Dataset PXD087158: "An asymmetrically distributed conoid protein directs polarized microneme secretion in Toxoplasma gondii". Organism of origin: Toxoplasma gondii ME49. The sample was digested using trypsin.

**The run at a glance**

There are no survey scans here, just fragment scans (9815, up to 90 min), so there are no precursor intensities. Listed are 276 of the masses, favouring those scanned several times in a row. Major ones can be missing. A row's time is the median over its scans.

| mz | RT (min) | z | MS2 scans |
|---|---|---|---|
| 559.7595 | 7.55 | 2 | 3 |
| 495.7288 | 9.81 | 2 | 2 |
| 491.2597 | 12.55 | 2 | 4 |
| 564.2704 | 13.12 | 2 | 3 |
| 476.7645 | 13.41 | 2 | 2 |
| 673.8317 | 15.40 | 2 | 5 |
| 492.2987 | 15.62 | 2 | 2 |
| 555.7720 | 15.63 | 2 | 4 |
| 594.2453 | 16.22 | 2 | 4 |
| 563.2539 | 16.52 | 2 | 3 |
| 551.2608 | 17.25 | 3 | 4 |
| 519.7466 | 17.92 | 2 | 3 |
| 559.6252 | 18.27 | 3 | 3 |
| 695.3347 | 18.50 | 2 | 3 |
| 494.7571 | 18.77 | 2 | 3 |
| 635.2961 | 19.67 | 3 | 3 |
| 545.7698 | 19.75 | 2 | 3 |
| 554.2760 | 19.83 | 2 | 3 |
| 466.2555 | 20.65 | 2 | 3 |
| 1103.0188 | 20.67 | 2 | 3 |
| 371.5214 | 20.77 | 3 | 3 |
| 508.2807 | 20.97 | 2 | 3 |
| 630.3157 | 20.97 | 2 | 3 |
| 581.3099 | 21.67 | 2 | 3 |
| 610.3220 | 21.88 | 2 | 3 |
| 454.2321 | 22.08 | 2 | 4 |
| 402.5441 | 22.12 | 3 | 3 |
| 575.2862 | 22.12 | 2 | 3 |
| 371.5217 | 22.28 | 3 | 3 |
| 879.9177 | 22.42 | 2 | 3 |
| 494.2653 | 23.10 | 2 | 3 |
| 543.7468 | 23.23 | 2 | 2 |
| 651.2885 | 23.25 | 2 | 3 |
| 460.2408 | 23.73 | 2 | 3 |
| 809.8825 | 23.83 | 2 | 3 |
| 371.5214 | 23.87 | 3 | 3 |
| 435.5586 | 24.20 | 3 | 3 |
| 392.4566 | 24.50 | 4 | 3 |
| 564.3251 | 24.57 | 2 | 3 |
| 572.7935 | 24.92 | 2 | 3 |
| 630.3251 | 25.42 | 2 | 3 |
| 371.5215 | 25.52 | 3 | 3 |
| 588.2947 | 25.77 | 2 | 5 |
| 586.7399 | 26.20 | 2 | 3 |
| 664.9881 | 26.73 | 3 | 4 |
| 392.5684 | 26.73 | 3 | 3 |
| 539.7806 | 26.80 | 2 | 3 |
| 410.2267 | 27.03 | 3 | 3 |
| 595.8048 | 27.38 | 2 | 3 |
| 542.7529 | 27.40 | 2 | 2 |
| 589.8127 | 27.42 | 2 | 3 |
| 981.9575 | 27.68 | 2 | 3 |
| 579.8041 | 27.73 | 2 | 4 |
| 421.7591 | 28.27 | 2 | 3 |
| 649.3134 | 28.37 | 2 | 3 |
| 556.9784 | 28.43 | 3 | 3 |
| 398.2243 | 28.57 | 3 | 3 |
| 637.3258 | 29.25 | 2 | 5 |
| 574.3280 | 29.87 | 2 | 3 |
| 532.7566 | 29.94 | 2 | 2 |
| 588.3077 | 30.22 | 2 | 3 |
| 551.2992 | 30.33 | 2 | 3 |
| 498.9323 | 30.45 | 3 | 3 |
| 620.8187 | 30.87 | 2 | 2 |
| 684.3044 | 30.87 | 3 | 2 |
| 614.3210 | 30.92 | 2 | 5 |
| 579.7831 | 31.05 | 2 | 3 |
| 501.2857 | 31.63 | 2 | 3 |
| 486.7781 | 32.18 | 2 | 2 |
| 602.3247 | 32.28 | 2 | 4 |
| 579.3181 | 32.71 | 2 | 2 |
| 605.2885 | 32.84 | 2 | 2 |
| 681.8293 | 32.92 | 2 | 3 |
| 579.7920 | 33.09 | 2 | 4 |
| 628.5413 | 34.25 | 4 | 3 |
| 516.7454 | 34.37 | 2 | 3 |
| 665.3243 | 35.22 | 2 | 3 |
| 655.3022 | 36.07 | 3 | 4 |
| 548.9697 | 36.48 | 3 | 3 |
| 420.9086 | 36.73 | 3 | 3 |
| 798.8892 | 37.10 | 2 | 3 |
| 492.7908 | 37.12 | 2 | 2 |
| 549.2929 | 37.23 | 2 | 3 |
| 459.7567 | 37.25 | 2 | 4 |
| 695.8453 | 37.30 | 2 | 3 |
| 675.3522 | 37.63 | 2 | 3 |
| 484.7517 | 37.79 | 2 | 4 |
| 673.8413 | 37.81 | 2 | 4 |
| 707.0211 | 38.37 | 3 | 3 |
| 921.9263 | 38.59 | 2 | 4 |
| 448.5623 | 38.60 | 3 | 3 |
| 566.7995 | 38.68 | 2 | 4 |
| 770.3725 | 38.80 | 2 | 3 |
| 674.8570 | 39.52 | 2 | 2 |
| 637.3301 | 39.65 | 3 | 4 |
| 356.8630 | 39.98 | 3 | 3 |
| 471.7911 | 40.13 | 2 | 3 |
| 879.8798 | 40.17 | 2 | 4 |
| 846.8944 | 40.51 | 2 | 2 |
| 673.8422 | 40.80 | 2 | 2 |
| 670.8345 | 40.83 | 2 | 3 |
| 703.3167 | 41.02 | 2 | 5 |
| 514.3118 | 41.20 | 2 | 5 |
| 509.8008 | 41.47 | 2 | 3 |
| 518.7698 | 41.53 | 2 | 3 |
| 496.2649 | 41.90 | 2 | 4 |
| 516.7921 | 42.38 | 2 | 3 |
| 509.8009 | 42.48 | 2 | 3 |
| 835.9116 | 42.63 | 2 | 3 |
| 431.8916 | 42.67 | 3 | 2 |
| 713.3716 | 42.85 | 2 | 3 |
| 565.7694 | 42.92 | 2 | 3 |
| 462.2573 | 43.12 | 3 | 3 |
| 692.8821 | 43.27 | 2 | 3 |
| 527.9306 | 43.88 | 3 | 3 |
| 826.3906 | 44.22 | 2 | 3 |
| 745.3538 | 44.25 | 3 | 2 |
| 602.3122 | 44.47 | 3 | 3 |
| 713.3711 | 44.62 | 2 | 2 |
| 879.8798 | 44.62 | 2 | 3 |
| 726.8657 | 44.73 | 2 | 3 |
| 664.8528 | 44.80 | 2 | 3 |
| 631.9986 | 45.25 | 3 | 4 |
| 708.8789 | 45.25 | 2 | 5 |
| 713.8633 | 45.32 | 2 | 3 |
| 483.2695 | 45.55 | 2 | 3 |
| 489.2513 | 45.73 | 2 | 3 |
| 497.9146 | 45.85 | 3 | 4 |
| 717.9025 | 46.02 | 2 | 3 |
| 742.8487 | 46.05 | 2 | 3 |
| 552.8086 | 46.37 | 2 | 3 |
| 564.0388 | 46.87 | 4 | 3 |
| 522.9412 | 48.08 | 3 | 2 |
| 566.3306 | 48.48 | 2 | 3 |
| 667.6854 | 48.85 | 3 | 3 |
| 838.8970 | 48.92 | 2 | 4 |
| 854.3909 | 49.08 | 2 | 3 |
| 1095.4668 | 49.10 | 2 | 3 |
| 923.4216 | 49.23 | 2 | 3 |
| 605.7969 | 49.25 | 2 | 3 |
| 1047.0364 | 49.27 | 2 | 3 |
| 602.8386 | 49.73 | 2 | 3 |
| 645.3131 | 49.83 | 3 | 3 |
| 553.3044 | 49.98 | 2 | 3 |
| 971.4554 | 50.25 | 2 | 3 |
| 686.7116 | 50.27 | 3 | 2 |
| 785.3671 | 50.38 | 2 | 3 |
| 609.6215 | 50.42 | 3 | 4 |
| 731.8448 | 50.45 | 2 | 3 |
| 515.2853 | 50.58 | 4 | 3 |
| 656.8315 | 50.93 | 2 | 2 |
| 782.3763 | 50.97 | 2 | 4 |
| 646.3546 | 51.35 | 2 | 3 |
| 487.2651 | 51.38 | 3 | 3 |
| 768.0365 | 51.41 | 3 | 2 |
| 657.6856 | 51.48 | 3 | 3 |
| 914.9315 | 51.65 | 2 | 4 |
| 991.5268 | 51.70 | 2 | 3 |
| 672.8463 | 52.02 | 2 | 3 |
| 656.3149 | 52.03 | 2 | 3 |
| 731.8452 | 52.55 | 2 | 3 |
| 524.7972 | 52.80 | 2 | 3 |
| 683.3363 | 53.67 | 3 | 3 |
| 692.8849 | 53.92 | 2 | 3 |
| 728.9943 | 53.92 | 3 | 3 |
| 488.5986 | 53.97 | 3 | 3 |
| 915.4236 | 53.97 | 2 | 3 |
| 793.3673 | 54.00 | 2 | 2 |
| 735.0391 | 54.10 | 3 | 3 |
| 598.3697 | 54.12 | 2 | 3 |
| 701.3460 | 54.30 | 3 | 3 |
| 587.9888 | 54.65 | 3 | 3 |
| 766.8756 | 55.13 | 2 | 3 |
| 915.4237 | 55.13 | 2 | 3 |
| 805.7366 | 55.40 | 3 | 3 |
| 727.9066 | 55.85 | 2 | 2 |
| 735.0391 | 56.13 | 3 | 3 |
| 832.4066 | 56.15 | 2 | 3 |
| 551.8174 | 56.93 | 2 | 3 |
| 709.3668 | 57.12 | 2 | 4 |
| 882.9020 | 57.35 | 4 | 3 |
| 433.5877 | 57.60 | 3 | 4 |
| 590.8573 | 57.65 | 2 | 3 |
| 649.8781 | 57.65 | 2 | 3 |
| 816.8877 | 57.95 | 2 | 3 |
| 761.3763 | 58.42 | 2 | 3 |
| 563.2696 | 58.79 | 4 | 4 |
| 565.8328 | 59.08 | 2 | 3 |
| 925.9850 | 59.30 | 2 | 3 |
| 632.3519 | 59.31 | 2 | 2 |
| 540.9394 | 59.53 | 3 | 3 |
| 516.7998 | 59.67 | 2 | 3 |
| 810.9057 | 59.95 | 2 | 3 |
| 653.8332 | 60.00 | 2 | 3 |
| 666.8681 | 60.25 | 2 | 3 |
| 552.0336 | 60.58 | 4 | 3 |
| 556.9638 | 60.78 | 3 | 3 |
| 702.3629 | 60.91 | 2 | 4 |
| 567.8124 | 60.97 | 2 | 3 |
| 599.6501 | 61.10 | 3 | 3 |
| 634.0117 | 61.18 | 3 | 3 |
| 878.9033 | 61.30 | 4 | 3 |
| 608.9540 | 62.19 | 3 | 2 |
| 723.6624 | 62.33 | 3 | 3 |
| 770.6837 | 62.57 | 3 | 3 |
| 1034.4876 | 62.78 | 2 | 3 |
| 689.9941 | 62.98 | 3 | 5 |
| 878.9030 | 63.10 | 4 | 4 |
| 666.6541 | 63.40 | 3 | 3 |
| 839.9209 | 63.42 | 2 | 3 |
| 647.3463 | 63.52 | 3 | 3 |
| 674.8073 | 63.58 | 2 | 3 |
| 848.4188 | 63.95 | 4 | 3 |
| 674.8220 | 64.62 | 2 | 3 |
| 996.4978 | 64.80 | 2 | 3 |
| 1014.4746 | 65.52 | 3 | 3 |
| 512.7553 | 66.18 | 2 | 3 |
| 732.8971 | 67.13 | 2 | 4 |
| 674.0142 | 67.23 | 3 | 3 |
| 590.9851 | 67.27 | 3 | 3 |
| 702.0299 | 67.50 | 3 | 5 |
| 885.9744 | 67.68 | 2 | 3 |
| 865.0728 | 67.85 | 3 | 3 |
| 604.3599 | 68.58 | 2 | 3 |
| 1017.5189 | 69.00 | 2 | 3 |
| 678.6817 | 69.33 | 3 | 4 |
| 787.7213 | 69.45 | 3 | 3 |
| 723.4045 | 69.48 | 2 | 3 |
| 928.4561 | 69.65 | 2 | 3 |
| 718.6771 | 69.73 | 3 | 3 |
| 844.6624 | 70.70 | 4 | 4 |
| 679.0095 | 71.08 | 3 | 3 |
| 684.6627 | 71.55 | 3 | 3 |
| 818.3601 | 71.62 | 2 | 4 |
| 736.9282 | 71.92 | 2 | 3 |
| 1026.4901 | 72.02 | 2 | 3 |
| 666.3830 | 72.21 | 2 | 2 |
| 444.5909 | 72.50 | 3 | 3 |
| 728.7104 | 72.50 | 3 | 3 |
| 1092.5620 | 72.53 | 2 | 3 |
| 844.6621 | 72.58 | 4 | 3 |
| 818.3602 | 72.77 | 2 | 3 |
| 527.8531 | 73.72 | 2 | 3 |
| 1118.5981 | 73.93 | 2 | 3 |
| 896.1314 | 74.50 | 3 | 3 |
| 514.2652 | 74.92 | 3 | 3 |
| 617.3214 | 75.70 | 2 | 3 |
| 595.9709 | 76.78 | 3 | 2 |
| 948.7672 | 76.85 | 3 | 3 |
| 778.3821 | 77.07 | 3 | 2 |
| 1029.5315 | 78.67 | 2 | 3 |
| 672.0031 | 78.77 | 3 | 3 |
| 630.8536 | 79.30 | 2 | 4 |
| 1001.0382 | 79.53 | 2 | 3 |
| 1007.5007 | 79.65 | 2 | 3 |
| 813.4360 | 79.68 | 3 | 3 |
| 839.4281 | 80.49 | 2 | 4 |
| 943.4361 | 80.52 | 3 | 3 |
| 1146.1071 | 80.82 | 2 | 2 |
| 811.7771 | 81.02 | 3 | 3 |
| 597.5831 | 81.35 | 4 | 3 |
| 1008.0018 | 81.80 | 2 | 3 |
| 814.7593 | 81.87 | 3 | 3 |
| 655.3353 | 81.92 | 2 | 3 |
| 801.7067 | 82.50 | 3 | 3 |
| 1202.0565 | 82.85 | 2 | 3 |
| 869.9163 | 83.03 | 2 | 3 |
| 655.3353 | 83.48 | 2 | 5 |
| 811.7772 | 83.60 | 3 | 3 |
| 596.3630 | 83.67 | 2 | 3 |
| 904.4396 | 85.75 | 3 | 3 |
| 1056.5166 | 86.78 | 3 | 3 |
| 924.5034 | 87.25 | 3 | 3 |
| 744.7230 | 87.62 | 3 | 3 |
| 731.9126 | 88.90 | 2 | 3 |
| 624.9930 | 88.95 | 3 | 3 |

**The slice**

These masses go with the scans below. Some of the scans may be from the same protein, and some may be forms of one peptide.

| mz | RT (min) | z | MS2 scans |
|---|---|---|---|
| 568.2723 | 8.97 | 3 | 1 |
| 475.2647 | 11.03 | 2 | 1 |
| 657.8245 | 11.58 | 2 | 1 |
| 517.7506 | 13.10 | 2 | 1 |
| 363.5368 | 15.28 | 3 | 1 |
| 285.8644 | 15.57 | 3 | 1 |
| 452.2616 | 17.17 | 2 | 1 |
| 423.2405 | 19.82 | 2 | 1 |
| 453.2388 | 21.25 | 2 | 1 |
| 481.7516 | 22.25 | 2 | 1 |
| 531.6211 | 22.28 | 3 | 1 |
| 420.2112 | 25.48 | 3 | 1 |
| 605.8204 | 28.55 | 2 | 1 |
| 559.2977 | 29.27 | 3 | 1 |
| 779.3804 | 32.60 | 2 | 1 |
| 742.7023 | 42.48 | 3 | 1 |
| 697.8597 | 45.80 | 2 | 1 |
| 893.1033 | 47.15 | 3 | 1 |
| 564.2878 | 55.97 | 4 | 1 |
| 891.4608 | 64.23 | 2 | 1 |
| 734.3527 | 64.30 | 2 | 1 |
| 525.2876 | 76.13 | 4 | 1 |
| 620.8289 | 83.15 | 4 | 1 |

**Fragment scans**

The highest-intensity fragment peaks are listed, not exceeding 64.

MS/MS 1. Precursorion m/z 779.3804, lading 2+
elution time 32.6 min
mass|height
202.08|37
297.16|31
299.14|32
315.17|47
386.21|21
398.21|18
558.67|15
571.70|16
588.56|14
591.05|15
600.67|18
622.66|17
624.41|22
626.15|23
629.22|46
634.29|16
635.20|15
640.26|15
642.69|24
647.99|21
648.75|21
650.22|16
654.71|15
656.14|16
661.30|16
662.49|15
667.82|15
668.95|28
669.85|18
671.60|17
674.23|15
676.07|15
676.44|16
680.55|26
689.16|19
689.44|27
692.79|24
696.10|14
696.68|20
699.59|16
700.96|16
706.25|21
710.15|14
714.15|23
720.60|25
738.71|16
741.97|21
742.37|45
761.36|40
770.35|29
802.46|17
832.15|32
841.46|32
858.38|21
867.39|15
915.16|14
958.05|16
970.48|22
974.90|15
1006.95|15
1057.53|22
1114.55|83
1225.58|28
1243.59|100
Candidates: {"NSIEGSEVLNENPR": "90%"}
Fragment assignments:
m/z 1243.59: y11
m/z 1114.55: y10
m/z 315.17: b3
m/z 202.08: b2
m/z 841.46: y7
m/z 297.16: b3-H2O
m/z 1225.58: y11-H2O
m/z 1057.53: y9

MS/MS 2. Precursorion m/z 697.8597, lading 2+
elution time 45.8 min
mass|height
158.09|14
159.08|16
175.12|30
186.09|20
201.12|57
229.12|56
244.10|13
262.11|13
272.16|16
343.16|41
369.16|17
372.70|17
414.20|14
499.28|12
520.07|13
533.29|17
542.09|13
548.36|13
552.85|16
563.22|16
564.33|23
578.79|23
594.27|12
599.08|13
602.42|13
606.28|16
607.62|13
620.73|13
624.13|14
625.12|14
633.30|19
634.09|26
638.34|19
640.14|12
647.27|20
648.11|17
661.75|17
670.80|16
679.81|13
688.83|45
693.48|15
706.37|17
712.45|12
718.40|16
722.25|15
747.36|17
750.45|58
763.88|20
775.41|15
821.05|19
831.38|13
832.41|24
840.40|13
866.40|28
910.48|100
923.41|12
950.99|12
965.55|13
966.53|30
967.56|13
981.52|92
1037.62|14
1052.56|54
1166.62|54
Candidates: {"VENAAC(cam)SVYLLR": "99%"}
Fragment assignments:
m/z 910.48: y7
m/z 981.52: y8
m/z 750.45: y6
m/z 229.12: b2
m/z 1052.56: y9
m/z 343.16: b3
m/z 175.12: y1
m/z 414.20: b4
m/z 158.09: y1-NH3
m/z 831.38: b8

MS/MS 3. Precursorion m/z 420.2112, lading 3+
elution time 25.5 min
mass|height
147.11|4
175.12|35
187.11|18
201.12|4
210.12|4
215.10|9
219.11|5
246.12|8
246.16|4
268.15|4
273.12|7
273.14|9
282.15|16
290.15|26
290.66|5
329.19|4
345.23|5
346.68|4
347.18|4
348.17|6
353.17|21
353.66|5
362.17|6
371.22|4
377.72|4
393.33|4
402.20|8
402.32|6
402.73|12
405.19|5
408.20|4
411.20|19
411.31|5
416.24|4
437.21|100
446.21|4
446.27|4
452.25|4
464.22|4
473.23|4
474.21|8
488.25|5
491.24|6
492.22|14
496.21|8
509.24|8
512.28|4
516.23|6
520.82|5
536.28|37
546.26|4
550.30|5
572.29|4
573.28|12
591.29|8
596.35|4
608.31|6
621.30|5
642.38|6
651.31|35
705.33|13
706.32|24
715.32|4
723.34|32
Candidates: {"QVHGSVDVFDR": "99%"}
Fragment assignments:
m/z 437.21: y3
m/z 536.28: y4
m/z 651.31: y5
m/z 175.12: y1
m/z 723.34: b7
m/z 290.15: y2
m/z 706.32: b7-NH3
m/z 353.17: b7-H2O++
m/z 187.11: int SV
m/z 492.22: b5-NH3
m/z 705.33: b7-H2O
m/z 215.10: int VD
m/z 246.12: b5-H2O++
m/z 509.24: b5
m/z 591.29: b6-NH3
m/z 273.12: y2-NH3
m/z 362.17: b7++
m/z 348.17: b3-NH3
m/z 608.31: b6
m/z 491.24: b5-H2O
m/z 405.19: b4-NH3
m/z 353.66: b7-NH3++
m/z 219.11: y3++
m/z 210.12: b2-H2O
m/z 347.18: b3-H2O

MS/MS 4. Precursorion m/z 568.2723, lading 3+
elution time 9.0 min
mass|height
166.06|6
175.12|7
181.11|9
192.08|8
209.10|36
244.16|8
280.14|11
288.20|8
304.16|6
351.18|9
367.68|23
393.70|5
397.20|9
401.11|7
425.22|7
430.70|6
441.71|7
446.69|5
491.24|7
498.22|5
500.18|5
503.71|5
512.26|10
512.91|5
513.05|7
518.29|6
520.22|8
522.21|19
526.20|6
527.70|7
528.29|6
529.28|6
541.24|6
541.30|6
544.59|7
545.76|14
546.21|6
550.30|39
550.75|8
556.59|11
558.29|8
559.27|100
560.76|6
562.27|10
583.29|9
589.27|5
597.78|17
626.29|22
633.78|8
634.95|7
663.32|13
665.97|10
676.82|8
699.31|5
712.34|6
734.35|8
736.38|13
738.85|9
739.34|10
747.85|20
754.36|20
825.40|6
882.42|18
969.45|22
Candidates: {"AHAATGPGASGAGNAHAER": "99%"}
Fragment assignments:
m/z 209.10: b2
m/z 367.68: b9++
m/z 969.45: y10
m/z 626.29: y14++
m/z 754.36: y7
m/z 747.85: y17++
m/z 882.42: y9
m/z 597.78: y13++
m/z 663.32: b8
m/z 280.14: b3
m/z 562.27: precursor-H2O+++
m/z 739.34: y17-NH3++
m/z 512.26: y4
m/z 583.29: y5
m/z 738.85: y17-H2O++
m/z 181.11: a2
m/z 351.18: b4
m/z 676.82: y15++
m/z 734.35: b9
m/z 544.59: y18+++
m/z 491.24: b6-H2O
m/z 175.12: y1
m/z 441.71: y9++
m/z 304.16: y2
m/z 430.70: b11-H2O++
m/z 560.76: b14++
m/z 825.40: y8
m/z 712.34: y16++
m/z 589.27: y13-NH3++

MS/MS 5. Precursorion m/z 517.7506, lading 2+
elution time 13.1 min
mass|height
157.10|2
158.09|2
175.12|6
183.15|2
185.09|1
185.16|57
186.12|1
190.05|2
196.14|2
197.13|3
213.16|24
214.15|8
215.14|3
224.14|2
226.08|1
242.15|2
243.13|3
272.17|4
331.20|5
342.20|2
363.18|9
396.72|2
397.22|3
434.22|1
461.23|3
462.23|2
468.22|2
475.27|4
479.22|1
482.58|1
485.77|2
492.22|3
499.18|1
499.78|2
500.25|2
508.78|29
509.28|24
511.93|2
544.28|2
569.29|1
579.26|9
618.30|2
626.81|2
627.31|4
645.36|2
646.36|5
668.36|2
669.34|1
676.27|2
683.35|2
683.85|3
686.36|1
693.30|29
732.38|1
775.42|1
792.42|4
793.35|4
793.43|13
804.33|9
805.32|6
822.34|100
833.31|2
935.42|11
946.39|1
Candidates: {"VIENSEGMR": "99%"}
Fragment assignments:
m/z 822.34: y7
m/z 185.16: a2
m/z 693.30: y6
m/z 213.16: b2
m/z 935.42: y8
m/z 363.18: y3
m/z 804.33: y7-H2O
m/z 579.26: y5
m/z 175.12: y1
m/z 805.32: y7-NH3
m/z 243.13: int IE
m/z 492.22: y4
m/z 215.14: int IE-CO
m/z 158.09: y1-NH3
m/z 468.22: y8++
m/z 342.20: b3
m/z 676.27: y6-NH3

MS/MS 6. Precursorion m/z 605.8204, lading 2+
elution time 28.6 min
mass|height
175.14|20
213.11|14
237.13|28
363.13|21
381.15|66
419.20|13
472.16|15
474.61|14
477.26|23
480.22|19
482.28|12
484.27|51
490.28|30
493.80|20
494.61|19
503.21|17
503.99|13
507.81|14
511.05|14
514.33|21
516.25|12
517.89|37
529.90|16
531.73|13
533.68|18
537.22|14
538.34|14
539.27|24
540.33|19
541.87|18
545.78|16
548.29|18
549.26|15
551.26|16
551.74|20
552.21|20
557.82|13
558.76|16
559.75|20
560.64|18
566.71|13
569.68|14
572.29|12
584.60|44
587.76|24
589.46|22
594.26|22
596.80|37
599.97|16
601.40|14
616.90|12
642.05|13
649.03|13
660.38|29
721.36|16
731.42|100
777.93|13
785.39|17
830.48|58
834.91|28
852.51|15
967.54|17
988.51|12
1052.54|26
Candidates: {"DQHVAAVFPAR": "99%"}
Fragment assignments:
m/z 731.42: y7
m/z 381.15: b3
m/z 830.48: y8
m/z 484.27: y9++
m/z 490.28: y4
m/z 660.38: y6
m/z 480.22: b4
m/z 967.54: y9
m/z 551.26: b5
m/z 721.36: b7

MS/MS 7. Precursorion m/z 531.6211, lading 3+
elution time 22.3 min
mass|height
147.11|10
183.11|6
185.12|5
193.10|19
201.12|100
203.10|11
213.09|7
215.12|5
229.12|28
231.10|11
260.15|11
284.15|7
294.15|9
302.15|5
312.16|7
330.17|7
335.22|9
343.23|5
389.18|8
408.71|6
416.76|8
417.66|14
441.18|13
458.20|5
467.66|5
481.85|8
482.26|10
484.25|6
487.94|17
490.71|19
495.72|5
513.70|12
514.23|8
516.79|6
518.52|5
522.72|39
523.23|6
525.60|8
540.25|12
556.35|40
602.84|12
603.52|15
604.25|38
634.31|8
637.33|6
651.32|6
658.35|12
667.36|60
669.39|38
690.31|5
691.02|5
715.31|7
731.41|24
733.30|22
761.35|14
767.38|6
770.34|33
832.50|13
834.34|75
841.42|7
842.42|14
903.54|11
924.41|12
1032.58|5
Candidates: {"MKETAEAYIGRPVK": "99%"}
Fragment assignments:
m/z 667.36: y12++
m/z 556.35: y5
m/z 731.41: y13++
m/z 487.94: y13+++
m/z 761.35: b7
m/z 832.50: y7
m/z 658.35: y12-H2O++
m/z 602.84: y11++
m/z 924.41: b8
m/z 903.54: y8
m/z 147.11: y1
m/z 416.76: y7++
m/z 516.79: y9++
m/z 690.31: b6
m/z 343.23: y3
m/z 1032.58: y9

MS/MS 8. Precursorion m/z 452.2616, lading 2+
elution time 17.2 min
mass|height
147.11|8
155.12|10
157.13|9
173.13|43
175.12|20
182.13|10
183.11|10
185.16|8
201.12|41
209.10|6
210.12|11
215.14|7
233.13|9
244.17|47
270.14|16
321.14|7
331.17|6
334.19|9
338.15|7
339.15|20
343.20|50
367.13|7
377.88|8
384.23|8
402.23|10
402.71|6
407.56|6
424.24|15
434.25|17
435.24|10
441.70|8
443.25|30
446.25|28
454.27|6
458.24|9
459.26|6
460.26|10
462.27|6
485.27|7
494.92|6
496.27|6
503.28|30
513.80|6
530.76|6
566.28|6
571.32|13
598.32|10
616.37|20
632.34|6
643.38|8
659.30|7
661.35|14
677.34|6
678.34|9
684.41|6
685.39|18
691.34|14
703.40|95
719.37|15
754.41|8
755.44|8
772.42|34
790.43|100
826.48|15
Candidates: {"LSSLTGTPK": "99%"}
Fragment assignments:
m/z 790.43: y8
m/z 703.40: y7
m/z 343.20: y7-H2O++
m/z 244.17: y2
m/z 173.13: a2
m/z 201.12: b2
m/z 772.42: y8-H2O
m/z 503.28: y5
m/z 616.37: y6
m/z 685.39: y7-H2O
m/z 270.14: b3-H2O
m/z 402.23: y4
m/z 183.11: b2-H2O
m/z 147.11: y1
m/z 384.23: y4-H2O
m/z 485.27: y5-H2O
m/z 215.14: int LT

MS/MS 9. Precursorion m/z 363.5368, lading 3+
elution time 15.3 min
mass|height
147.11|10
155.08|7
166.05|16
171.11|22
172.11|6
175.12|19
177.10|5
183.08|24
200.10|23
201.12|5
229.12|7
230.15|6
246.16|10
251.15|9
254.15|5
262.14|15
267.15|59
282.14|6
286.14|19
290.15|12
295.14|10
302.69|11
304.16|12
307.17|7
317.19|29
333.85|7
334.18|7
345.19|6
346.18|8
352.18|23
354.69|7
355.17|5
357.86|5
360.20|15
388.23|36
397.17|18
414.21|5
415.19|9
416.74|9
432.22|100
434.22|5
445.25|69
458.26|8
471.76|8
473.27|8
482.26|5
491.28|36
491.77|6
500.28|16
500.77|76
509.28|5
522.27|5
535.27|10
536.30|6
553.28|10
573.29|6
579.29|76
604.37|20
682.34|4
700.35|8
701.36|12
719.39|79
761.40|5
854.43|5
Candidates: {"AQGIDLTKDK": "99%"}
Fragment assignments:
m/z 719.39: y6
m/z 500.77: y9-NH3++
m/z 445.25: y8++
m/z 491.28: y4
m/z 183.08: b2-NH3
m/z 200.10: b2
m/z 604.37: y5
m/z 286.14: int GID
m/z 500.28: y9-H2O++
m/z 262.14: y2
m/z 360.20: y6++
m/z 302.69: y5++
m/z 147.11: y1
m/z 416.74: y7++
m/z 473.27: y4-H2O
m/z 458.26: int DLTK
m/z 172.11: a2
m/z 509.28: y9++
m/z 357.86: precursor-NH3+++
m/z 682.34: b7-NH3

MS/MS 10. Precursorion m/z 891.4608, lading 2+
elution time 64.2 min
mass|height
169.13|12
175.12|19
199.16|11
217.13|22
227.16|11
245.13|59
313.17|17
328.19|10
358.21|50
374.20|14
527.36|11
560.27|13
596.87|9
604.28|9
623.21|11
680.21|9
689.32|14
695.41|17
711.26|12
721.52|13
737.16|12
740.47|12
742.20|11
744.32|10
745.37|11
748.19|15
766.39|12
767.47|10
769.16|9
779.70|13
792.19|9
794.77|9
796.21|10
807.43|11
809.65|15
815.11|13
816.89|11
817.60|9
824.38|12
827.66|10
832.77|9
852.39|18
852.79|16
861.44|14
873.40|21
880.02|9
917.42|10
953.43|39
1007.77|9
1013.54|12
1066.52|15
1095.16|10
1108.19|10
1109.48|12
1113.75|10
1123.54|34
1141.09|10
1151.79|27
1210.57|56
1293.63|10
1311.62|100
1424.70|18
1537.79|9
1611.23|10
Candidates: {"LMLITSGLTYEADAQR": "99%"}
Fragment assignments:
m/z 1311.62: y12
m/z 245.13: b2
m/z 1210.57: y11
m/z 358.21: b3
m/z 953.43: y8
m/z 1123.54: y10
m/z 175.12: y1
m/z 852.39: y7
m/z 1424.70: y13
m/z 1066.52: y9
m/z 689.32: y6
m/z 560.27: y5
m/z 1537.79: y14

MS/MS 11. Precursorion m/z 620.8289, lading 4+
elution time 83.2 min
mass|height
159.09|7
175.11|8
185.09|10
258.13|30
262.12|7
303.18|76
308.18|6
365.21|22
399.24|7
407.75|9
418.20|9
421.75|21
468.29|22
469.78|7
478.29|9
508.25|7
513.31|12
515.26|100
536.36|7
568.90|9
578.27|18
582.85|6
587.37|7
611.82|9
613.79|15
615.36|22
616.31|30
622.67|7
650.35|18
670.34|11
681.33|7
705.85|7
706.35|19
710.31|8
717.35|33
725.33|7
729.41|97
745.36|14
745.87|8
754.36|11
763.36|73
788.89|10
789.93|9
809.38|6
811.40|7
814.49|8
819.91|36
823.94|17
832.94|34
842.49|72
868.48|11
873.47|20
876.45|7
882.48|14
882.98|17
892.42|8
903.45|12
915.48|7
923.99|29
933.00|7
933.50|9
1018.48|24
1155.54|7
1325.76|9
Candidates: {"RPTLFNLLDALAHDSVTTPDQR": "99%"}
Fragment assignments:
m/z 515.26: y4
m/z 729.41: b6
m/z 303.18: y2
m/z 763.36: y14++
m/z 842.49: b7
m/z 819.91: y15++
m/z 832.94: b15++
m/z 717.35: y6
m/z 258.13: y4++
m/z 616.31: y5
m/z 923.99: b17-H2O++
m/z 1018.48: y9
m/z 468.29: b4
m/z 615.36: b5
m/z 365.21: b6++
m/z 421.75: b7++
m/z 873.47: b16-H2O++
m/z 578.27: y10++
m/z 882.98: b16++ M+1
m/z 823.94: b15-H2O++
m/z 613.79: y11++
m/z 882.48: b16++
m/z 903.45: y8
m/z 754.36: y14-H2O++
m/z 670.34: y12++
m/z 933.50: b17++ M+1
m/z 418.20: y3
m/z 478.29: b8++
m/z 1325.76: b12
m/z 814.49: a7
m/z 1155.54: y10
m/z 705.85: y13++
m/z 876.45: y16++
m/z 469.78: b8-NH3++
m/z 587.37: a5
m/z 933.00: b17++
m/z 262.12: int FN
m/z 811.40: y15-NH3++
m/z 308.18: b5++

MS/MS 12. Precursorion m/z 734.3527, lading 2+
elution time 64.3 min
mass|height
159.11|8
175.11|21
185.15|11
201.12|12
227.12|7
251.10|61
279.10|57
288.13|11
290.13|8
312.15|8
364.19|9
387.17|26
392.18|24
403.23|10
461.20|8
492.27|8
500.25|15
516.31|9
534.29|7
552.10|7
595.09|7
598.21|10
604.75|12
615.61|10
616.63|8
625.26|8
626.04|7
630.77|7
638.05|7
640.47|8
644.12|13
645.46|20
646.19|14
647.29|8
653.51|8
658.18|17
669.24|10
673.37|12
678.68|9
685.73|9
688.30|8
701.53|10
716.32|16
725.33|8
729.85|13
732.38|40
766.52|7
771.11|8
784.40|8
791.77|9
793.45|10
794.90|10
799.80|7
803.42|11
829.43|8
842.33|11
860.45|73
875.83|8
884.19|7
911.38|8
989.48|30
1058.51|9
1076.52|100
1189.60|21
Candidates: {"DYLSEGASEILDR": "99%"}
Fragment assignments:
m/z 1076.52: y10
m/z 860.45: y8
m/z 251.10: a2
m/z 279.10: b2
m/z 732.38: y6
m/z 989.48: y9
m/z 392.18: b3
m/z 1189.60: y11
m/z 803.42: y7
m/z 403.23: y3
m/z 364.19: a3
m/z 516.31: y4
m/z 1058.51: y10-H2O
m/z 461.20: b4-H2O

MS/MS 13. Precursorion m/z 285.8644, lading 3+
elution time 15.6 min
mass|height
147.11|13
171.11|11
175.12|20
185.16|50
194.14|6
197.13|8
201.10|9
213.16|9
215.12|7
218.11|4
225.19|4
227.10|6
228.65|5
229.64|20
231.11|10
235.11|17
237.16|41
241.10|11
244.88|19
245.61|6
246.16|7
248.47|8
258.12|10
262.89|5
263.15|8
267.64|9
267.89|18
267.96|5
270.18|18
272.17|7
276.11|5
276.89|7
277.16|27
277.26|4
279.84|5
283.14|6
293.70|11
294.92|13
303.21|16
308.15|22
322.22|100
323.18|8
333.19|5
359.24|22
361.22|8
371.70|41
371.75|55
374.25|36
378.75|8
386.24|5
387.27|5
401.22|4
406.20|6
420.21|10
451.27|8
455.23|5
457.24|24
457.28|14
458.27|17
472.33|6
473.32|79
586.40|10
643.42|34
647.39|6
Candidates: {"LVGIVAKR": "99%"}
Fragment assignments:
m/z 322.22: y6++
m/z 473.32: y4
m/z 371.75: y7++
m/z 185.16: a2
m/z 237.16: y4++
m/z 374.25: y3
m/z 643.42: y6
m/z 175.12: y1
m/z 270.18: b3
m/z 303.21: y2
m/z 171.11: int GI
m/z 293.70: y5++
m/z 586.40: y5
m/z 213.16: b2
m/z 228.65: y4-NH3++

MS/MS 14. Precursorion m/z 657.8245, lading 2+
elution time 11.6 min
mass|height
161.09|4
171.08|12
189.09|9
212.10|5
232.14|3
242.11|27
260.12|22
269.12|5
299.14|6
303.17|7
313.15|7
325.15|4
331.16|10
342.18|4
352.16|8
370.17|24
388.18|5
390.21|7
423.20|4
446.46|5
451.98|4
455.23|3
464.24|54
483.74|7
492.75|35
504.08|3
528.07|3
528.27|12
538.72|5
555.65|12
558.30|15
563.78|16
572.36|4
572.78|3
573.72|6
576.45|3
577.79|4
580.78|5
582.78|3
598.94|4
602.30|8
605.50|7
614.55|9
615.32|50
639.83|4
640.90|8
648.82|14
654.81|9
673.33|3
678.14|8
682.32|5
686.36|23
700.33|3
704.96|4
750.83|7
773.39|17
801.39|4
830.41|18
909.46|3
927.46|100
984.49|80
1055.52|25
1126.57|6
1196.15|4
Candidates: {"TSAAGPGSAGPAGTGR": "99%"}
Fragment assignments:
m/z 927.46: y11
m/z 984.49: y12
m/z 464.24: y11++
m/z 615.32: y7
m/z 492.75: y12++
m/z 242.11: b3-H2O
m/z 1055.52: y13
m/z 370.17: b5-H2O
m/z 686.36: y8
m/z 260.12: b3
m/z 830.41: y10
m/z 773.39: y9
m/z 563.78: y14++
m/z 558.30: y6
m/z 648.82: precursor-H2O++
m/z 171.08: b2-H2O
m/z 528.27: y13++
m/z 331.16: b4
m/z 189.09: b2
m/z 390.21: y4
m/z 483.74: y12-H2O++
m/z 303.17: a4
m/z 313.15: b4-H2O
m/z 1126.57: y14
m/z 299.14: int GPGS
m/z 388.18: b5
m/z 682.32: b9-H2O
m/z 212.10: int GPG
m/z 161.09: a2
m/z 909.46: y11-H2O
m/z 232.14: y2
m/z 700.33: b9
m/z 455.23: y11-H2O++

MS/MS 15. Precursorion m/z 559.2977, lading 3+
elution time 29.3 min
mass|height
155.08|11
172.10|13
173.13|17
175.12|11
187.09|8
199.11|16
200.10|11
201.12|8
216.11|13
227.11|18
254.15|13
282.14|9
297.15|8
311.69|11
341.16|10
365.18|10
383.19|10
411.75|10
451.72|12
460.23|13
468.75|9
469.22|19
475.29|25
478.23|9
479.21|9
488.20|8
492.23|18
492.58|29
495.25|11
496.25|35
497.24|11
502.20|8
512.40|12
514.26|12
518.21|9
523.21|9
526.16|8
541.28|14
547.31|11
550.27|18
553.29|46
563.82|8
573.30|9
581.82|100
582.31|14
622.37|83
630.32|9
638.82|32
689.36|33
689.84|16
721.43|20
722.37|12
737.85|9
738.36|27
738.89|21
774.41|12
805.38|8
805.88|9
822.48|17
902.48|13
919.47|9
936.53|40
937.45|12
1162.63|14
Candidates: {"QAVTNPENTVFATKR": "99%"}
Fragment assignments:
m/z 581.82: y10++
m/z 622.37: y5
m/z 553.29: precursor-H2O+++
m/z 936.53: y8
m/z 496.25: b5-H2O
m/z 689.36: y12++
m/z 738.89: y13++
m/z 721.43: y6
m/z 822.48: y7
m/z 1162.63: y10
m/z 774.41: y14++
m/z 514.26: b5
m/z 200.10: b2
m/z 311.69: y5++
m/z 175.12: y1
m/z 497.24: b5-NH3
m/z 411.75: y7++
m/z 383.19: b4-NH3
m/z 630.32: y11-NH3++
m/z 573.30: y10-NH3++

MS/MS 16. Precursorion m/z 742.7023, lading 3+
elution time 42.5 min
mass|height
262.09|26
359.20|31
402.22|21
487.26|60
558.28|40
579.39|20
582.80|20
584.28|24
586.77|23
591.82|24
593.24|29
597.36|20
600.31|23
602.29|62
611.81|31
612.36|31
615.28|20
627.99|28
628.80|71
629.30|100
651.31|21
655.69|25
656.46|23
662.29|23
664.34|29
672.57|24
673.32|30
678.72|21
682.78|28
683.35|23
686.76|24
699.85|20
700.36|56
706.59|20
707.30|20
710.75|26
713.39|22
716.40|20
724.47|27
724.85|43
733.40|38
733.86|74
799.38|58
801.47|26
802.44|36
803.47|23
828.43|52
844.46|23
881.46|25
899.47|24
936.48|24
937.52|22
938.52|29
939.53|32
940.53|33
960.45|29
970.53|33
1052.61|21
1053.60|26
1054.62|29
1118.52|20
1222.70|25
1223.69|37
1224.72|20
Candidates: {"APSQAFAETGPQAAAQAAAGAPSR": "90%"}
Fragment assignments:
m/z 602.29: b6
m/z 487.26: y5
m/z 700.36: y8
m/z 828.43: y9
m/z 359.20: y3
m/z 673.32: b7
m/z 960.45: b10
m/z 881.46: y10-H2O
m/z 584.28: b6-H2O
m/z 899.47: y10
m/z 683.35: y8-NH3

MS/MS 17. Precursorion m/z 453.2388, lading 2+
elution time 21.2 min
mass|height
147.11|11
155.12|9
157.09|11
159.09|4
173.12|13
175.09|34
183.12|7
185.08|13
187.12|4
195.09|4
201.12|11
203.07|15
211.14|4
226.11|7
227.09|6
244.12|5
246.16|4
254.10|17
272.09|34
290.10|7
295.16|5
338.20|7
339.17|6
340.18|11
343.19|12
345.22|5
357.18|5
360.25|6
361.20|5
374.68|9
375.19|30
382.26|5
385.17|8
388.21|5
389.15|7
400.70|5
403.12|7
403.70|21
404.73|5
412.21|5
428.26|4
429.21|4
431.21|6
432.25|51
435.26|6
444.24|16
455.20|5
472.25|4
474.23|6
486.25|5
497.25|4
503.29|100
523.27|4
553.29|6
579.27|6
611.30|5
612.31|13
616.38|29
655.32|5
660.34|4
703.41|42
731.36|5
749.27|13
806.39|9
Candidates: {"DSSLASVAR": "99%"}
Fragment assignments:
m/z 503.29: y5
m/z 703.41: y7
m/z 616.38: y6
m/z 444.24: precursor-H2O++
m/z 203.07: b2
m/z 201.12: int SL
m/z 290.10: b3
m/z 345.22: y3
m/z 731.36: b8
m/z 246.16: y2

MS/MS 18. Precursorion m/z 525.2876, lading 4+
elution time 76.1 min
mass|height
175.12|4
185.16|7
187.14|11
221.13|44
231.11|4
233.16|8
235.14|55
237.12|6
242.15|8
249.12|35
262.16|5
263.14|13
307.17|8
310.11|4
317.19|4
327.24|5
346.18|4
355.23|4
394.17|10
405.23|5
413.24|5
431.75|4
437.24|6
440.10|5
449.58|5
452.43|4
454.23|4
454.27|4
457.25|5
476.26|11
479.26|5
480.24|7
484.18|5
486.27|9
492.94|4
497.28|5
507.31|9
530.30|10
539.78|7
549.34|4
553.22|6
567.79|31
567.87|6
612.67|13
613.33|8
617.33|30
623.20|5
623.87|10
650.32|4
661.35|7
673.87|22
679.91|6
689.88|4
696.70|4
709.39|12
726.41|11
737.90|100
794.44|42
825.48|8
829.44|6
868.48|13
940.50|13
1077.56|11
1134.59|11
Candidates: {"VYTFIGAIVGHDVLHAMVR": "99%"}
Fragment assignments:
m/z 737.90: y14++
m/z 235.14: a2
m/z 221.13: int TF-CO
m/z 794.44: y15++
m/z 249.12: int TF
m/z 567.79: y10++
m/z 617.33: y11++
m/z 673.87: y12++
m/z 612.67: y17+++
m/z 940.50: y8
m/z 263.14: b2
m/z 709.39: y13++
m/z 1077.56: y9
m/z 726.41: y6
m/z 1134.59: y10
m/z 476.26: y4
m/z 613.33: y5
m/z 242.15: int IGA
m/z 825.48: y7
m/z 307.17: y5++
m/z 449.58: y12+++
m/z 405.23: y3
m/z 413.24: y7++
m/z 175.12: y1
m/z 231.11: int TF-H2O
m/z 355.23: int IGAI
m/z 346.18: b3-H2O
m/z 310.11: int GHD

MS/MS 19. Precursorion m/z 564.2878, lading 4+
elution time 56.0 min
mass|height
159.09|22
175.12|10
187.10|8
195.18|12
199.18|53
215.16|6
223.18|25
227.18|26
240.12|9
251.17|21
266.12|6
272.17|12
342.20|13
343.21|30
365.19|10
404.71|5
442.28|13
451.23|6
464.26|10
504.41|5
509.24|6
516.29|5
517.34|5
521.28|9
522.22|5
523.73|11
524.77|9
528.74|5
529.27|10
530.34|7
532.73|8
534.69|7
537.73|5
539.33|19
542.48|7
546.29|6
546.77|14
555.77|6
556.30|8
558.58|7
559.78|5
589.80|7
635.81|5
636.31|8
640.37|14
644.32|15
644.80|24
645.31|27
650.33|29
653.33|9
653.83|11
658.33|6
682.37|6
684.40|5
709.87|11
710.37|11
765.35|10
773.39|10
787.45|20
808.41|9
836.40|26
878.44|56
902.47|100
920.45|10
Candidates: {"GAHVVGEWIQEKFEDSVAPR": "99%"}
Fragment assignments:
m/z 343.21: y3
m/z 650.33: b7
m/z 836.40: b8
m/z 159.09: imm(W)
m/z 644.32: y11-H2O++
m/z 442.28: y4
m/z 272.17: y2
m/z 710.37: y12++ M+1
m/z 653.83: y11++ M+1
m/z 709.87: y12++
m/z 773.39: y7
m/z 920.45: y8
m/z 175.12: y1
m/z 365.19: b4
m/z 464.26: b5
m/z 653.33: y11++
m/z 808.41: a8
m/z 521.28: b6
m/z 266.12: b3
m/z 559.78: precursor-H2O++++

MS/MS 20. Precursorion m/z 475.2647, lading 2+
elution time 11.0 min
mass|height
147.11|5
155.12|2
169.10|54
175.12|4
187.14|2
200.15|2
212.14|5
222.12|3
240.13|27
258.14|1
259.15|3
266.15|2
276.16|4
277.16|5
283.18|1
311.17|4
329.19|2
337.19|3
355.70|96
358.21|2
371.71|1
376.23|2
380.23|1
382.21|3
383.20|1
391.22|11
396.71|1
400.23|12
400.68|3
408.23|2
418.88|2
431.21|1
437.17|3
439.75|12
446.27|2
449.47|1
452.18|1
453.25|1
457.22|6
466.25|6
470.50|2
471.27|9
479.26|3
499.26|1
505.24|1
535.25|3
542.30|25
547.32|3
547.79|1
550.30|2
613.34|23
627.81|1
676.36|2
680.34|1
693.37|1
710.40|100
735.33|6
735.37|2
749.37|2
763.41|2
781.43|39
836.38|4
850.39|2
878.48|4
Candidates: {"APAPAAAPQR": "99%"}
Fragment assignments:
m/z 710.40: y7
m/z 355.70: y7++
m/z 169.10: b2
m/z 781.43: y8
m/z 240.13: b3
m/z 542.30: y5
m/z 613.34: y6
m/z 400.23: y3
m/z 439.75: y9++
m/z 391.22: y8++
m/z 471.27: y4
m/z 212.14: a3
m/z 878.48: y9
m/z 311.17: int APAA
m/z 175.12: y1
m/z 222.12: b3-H2O
m/z 479.26: b6
m/z 337.19: b4
m/z 408.23: b5
m/z 550.30: b7
m/z 266.15: int PAP
m/z 693.37: y7-NH3
m/z 383.20: y3-NH3
m/z 380.23: a5

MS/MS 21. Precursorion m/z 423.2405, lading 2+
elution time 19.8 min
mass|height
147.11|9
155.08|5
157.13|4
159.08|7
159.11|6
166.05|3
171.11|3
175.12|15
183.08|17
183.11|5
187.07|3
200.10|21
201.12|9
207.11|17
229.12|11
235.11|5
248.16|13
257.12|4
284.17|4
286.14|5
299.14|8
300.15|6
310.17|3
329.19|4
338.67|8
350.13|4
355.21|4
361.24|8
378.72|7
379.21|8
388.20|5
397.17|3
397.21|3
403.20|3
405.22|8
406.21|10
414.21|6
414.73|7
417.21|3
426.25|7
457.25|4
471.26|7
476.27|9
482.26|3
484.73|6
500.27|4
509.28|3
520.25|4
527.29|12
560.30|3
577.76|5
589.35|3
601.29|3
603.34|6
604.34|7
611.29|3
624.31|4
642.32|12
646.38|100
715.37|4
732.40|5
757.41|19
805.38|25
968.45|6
Relative to scan 9, this peptide measures about 243.12 Da lighter. Shared peaks include that scan's b2 and y1. Shifted by that mass: scan 9's y4 to 248.16 (y2 here), y5 to 361.24 (y3 here), y6 to 476.27 (y4 here).
Candidates: {"AQGIDLTK": "99%"}
Fragment assignments:
m/z 646.38: y6
m/z 200.10: b2
m/z 757.41: y7-NH3
m/z 183.08: b2-NH3
m/z 248.16: y2
m/z 229.12: int ID
m/z 147.11: y1
m/z 201.12: int ID-CO
m/z 476.27: y4
m/z 379.21: y7-NH3++
m/z 361.24: y3
m/z 378.72: y7-H2O++
m/z 414.73: precursor-NH3++
m/z 286.14: int GID
m/z 257.12: b3
m/z 589.35: y5
m/z 171.11: int GI

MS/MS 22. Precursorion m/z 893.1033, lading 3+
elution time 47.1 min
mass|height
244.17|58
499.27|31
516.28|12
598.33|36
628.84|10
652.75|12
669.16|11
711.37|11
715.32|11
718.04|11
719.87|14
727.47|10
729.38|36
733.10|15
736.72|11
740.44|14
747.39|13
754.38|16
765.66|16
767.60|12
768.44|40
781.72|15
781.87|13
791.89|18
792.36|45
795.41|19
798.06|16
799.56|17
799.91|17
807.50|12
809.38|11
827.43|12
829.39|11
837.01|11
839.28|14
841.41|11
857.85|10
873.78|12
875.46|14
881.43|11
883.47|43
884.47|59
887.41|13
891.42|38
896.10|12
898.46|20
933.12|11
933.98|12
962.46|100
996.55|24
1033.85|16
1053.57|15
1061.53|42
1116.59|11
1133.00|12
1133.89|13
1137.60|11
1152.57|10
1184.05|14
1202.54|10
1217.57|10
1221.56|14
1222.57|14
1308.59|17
Candidates: {"ARGDVVGIDLGTTNSC(cam)VAVM(ox)EGSQPK": "99%"}
Fragment assignments:
m/z 962.46: y9
m/z 244.17: y2
m/z 792.36: y7
m/z 883.47: b9
m/z 1061.53: y10
m/z 768.44: b8
m/z 891.42: y8
m/z 598.33: b6
m/z 499.27: b5
m/z 996.55: b10
m/z 898.46: y9-CH4SO
m/z 1308.59: y12
m/z 1053.57: b11
m/z 1222.57: y11 M+1
m/z 719.87: b15-H2O++
m/z 1221.56: y11
m/z 740.44: a8
m/z 827.43: y8-CH4SO
m/z 516.28: y5
m/z 1217.57: b24++

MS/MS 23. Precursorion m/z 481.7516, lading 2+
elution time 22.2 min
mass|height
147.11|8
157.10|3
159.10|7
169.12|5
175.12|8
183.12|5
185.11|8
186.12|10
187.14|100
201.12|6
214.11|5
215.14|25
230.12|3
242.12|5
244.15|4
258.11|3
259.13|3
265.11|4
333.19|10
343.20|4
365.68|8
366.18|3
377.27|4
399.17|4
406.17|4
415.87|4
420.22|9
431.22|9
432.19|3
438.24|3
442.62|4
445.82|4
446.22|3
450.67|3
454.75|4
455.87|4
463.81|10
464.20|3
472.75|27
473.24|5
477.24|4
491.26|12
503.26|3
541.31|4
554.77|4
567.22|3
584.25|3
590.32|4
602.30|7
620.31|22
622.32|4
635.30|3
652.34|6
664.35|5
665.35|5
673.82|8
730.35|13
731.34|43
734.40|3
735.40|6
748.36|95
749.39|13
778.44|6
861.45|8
Candidates: {"TLQEASWK": "99%"}
Fragment assignments:
m/z 187.14: a2
m/z 748.36: y6
m/z 731.34: y6-NH3
m/z 472.75: precursor-H2O++
m/z 215.14: b2
m/z 620.31: y5
m/z 730.35: y6-H2O
m/z 491.26: y4
m/z 333.19: y2
m/z 420.22: y3
m/z 431.22: y7++
m/z 365.68: y6-H2O++
m/z 147.11: y1
m/z 861.45: y7
m/z 602.30: y5-H2O
m/z 473.24: precursor-NH3++
m/z 343.20: b3

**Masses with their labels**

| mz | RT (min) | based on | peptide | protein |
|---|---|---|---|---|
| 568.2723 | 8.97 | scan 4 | AHAATGPGASGAGNAHAER | CRC230 |
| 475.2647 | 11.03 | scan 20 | APAPAAAPQR | CRC230 |
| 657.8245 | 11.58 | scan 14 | TSAAGPGSAGPAGTGR | CRC230 |
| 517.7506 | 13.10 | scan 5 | VIENSEGMR | Heat shock protein (A0A125YYP6) |
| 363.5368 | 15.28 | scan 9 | AQGIDLTKDK | Heat shock protein (A0A125YYP6) |
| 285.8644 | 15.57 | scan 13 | LVGIVAKR | Heat shock protein (A0A125YYP6) |
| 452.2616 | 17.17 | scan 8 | LSSLTGTPK | Translation initiation factor eIF2B subunit gamma (A0A125YNU3) |
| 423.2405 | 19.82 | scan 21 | AQGIDLTK | Heat shock protein (A0A125YYP6) |
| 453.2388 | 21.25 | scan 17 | DSSLASVAR | CRC230 |
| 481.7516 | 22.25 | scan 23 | TLQEASWK | Heat shock protein (A0A125YYP6) |
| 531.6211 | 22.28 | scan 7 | MKETAEAYIGRPVK | Heat shock protein (A0A125YYP6) |
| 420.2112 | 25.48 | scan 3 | QVHGSVDVFDR | CRC230 |
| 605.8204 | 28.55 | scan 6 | DQHVAAVFPAR | CRC230 |
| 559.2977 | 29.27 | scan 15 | QAVTNPENTVFATKR | Heat shock protein (A0A125YYP6) |
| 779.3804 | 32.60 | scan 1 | NSIEGSEVLNENPR | CRC230 |
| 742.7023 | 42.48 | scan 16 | APSQAFAETGPQAAAQAAAGAPSR | CRC230 |
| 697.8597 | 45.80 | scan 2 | VENAAC(cam)SVYLLR | Translation initiation factor eIF2B subunit gamma (A0A125YNU3) |
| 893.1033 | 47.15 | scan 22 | ARGDVVGIDLGTTNSC(cam)VAVM(ox)EGSQPK | Heat shock protein (A0A125YYP6) |
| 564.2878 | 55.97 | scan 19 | GAHVVGEWIQEKFEDSVAPR | CRC230 |
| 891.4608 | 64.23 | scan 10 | LMLITSGLTYEADAQR | CRC230 |
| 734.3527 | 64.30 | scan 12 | DYLSEGASEILDR | Translation initiation factor eIF2B subunit gamma (A0A125YNU3) |
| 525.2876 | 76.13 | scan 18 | VYTFIGAIVGHDVLHAMVR | CRC230 |
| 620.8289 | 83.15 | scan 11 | RPTLFNLLDALAHDSVTTPDQR | CRC230 |

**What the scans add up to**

- Scans 1, 3, 4, 6, 10, 11, 14, 16, 17, 18, 19 and 20: 12 peptides of Corepressor complex CRC230 (CRC230, S8EVD3). These scans cover residues 173-186, 351-406, 426-444, 473-488, 519-546, 584-594, 716-726, 857-876 and 901-916 of its 1916 residues.
- Scans 2, 8 and 12: 3 peptides of Translation initiation factor eIF2B subunit gamma (TGME49_216260, A0A125YNU3). These scans cover residues 41-49, 173-184 and 186-198 of its 525 residues.
- Scans 5, 7, 9, 13, 15, 21, 22 and 23: 8 peptides of Heat shock protein (TGME49_251780, A0A125YYP6). These scans cover residues 105-139, 154-176, 228-241, 347-356 and 690-697 of its 728 residues.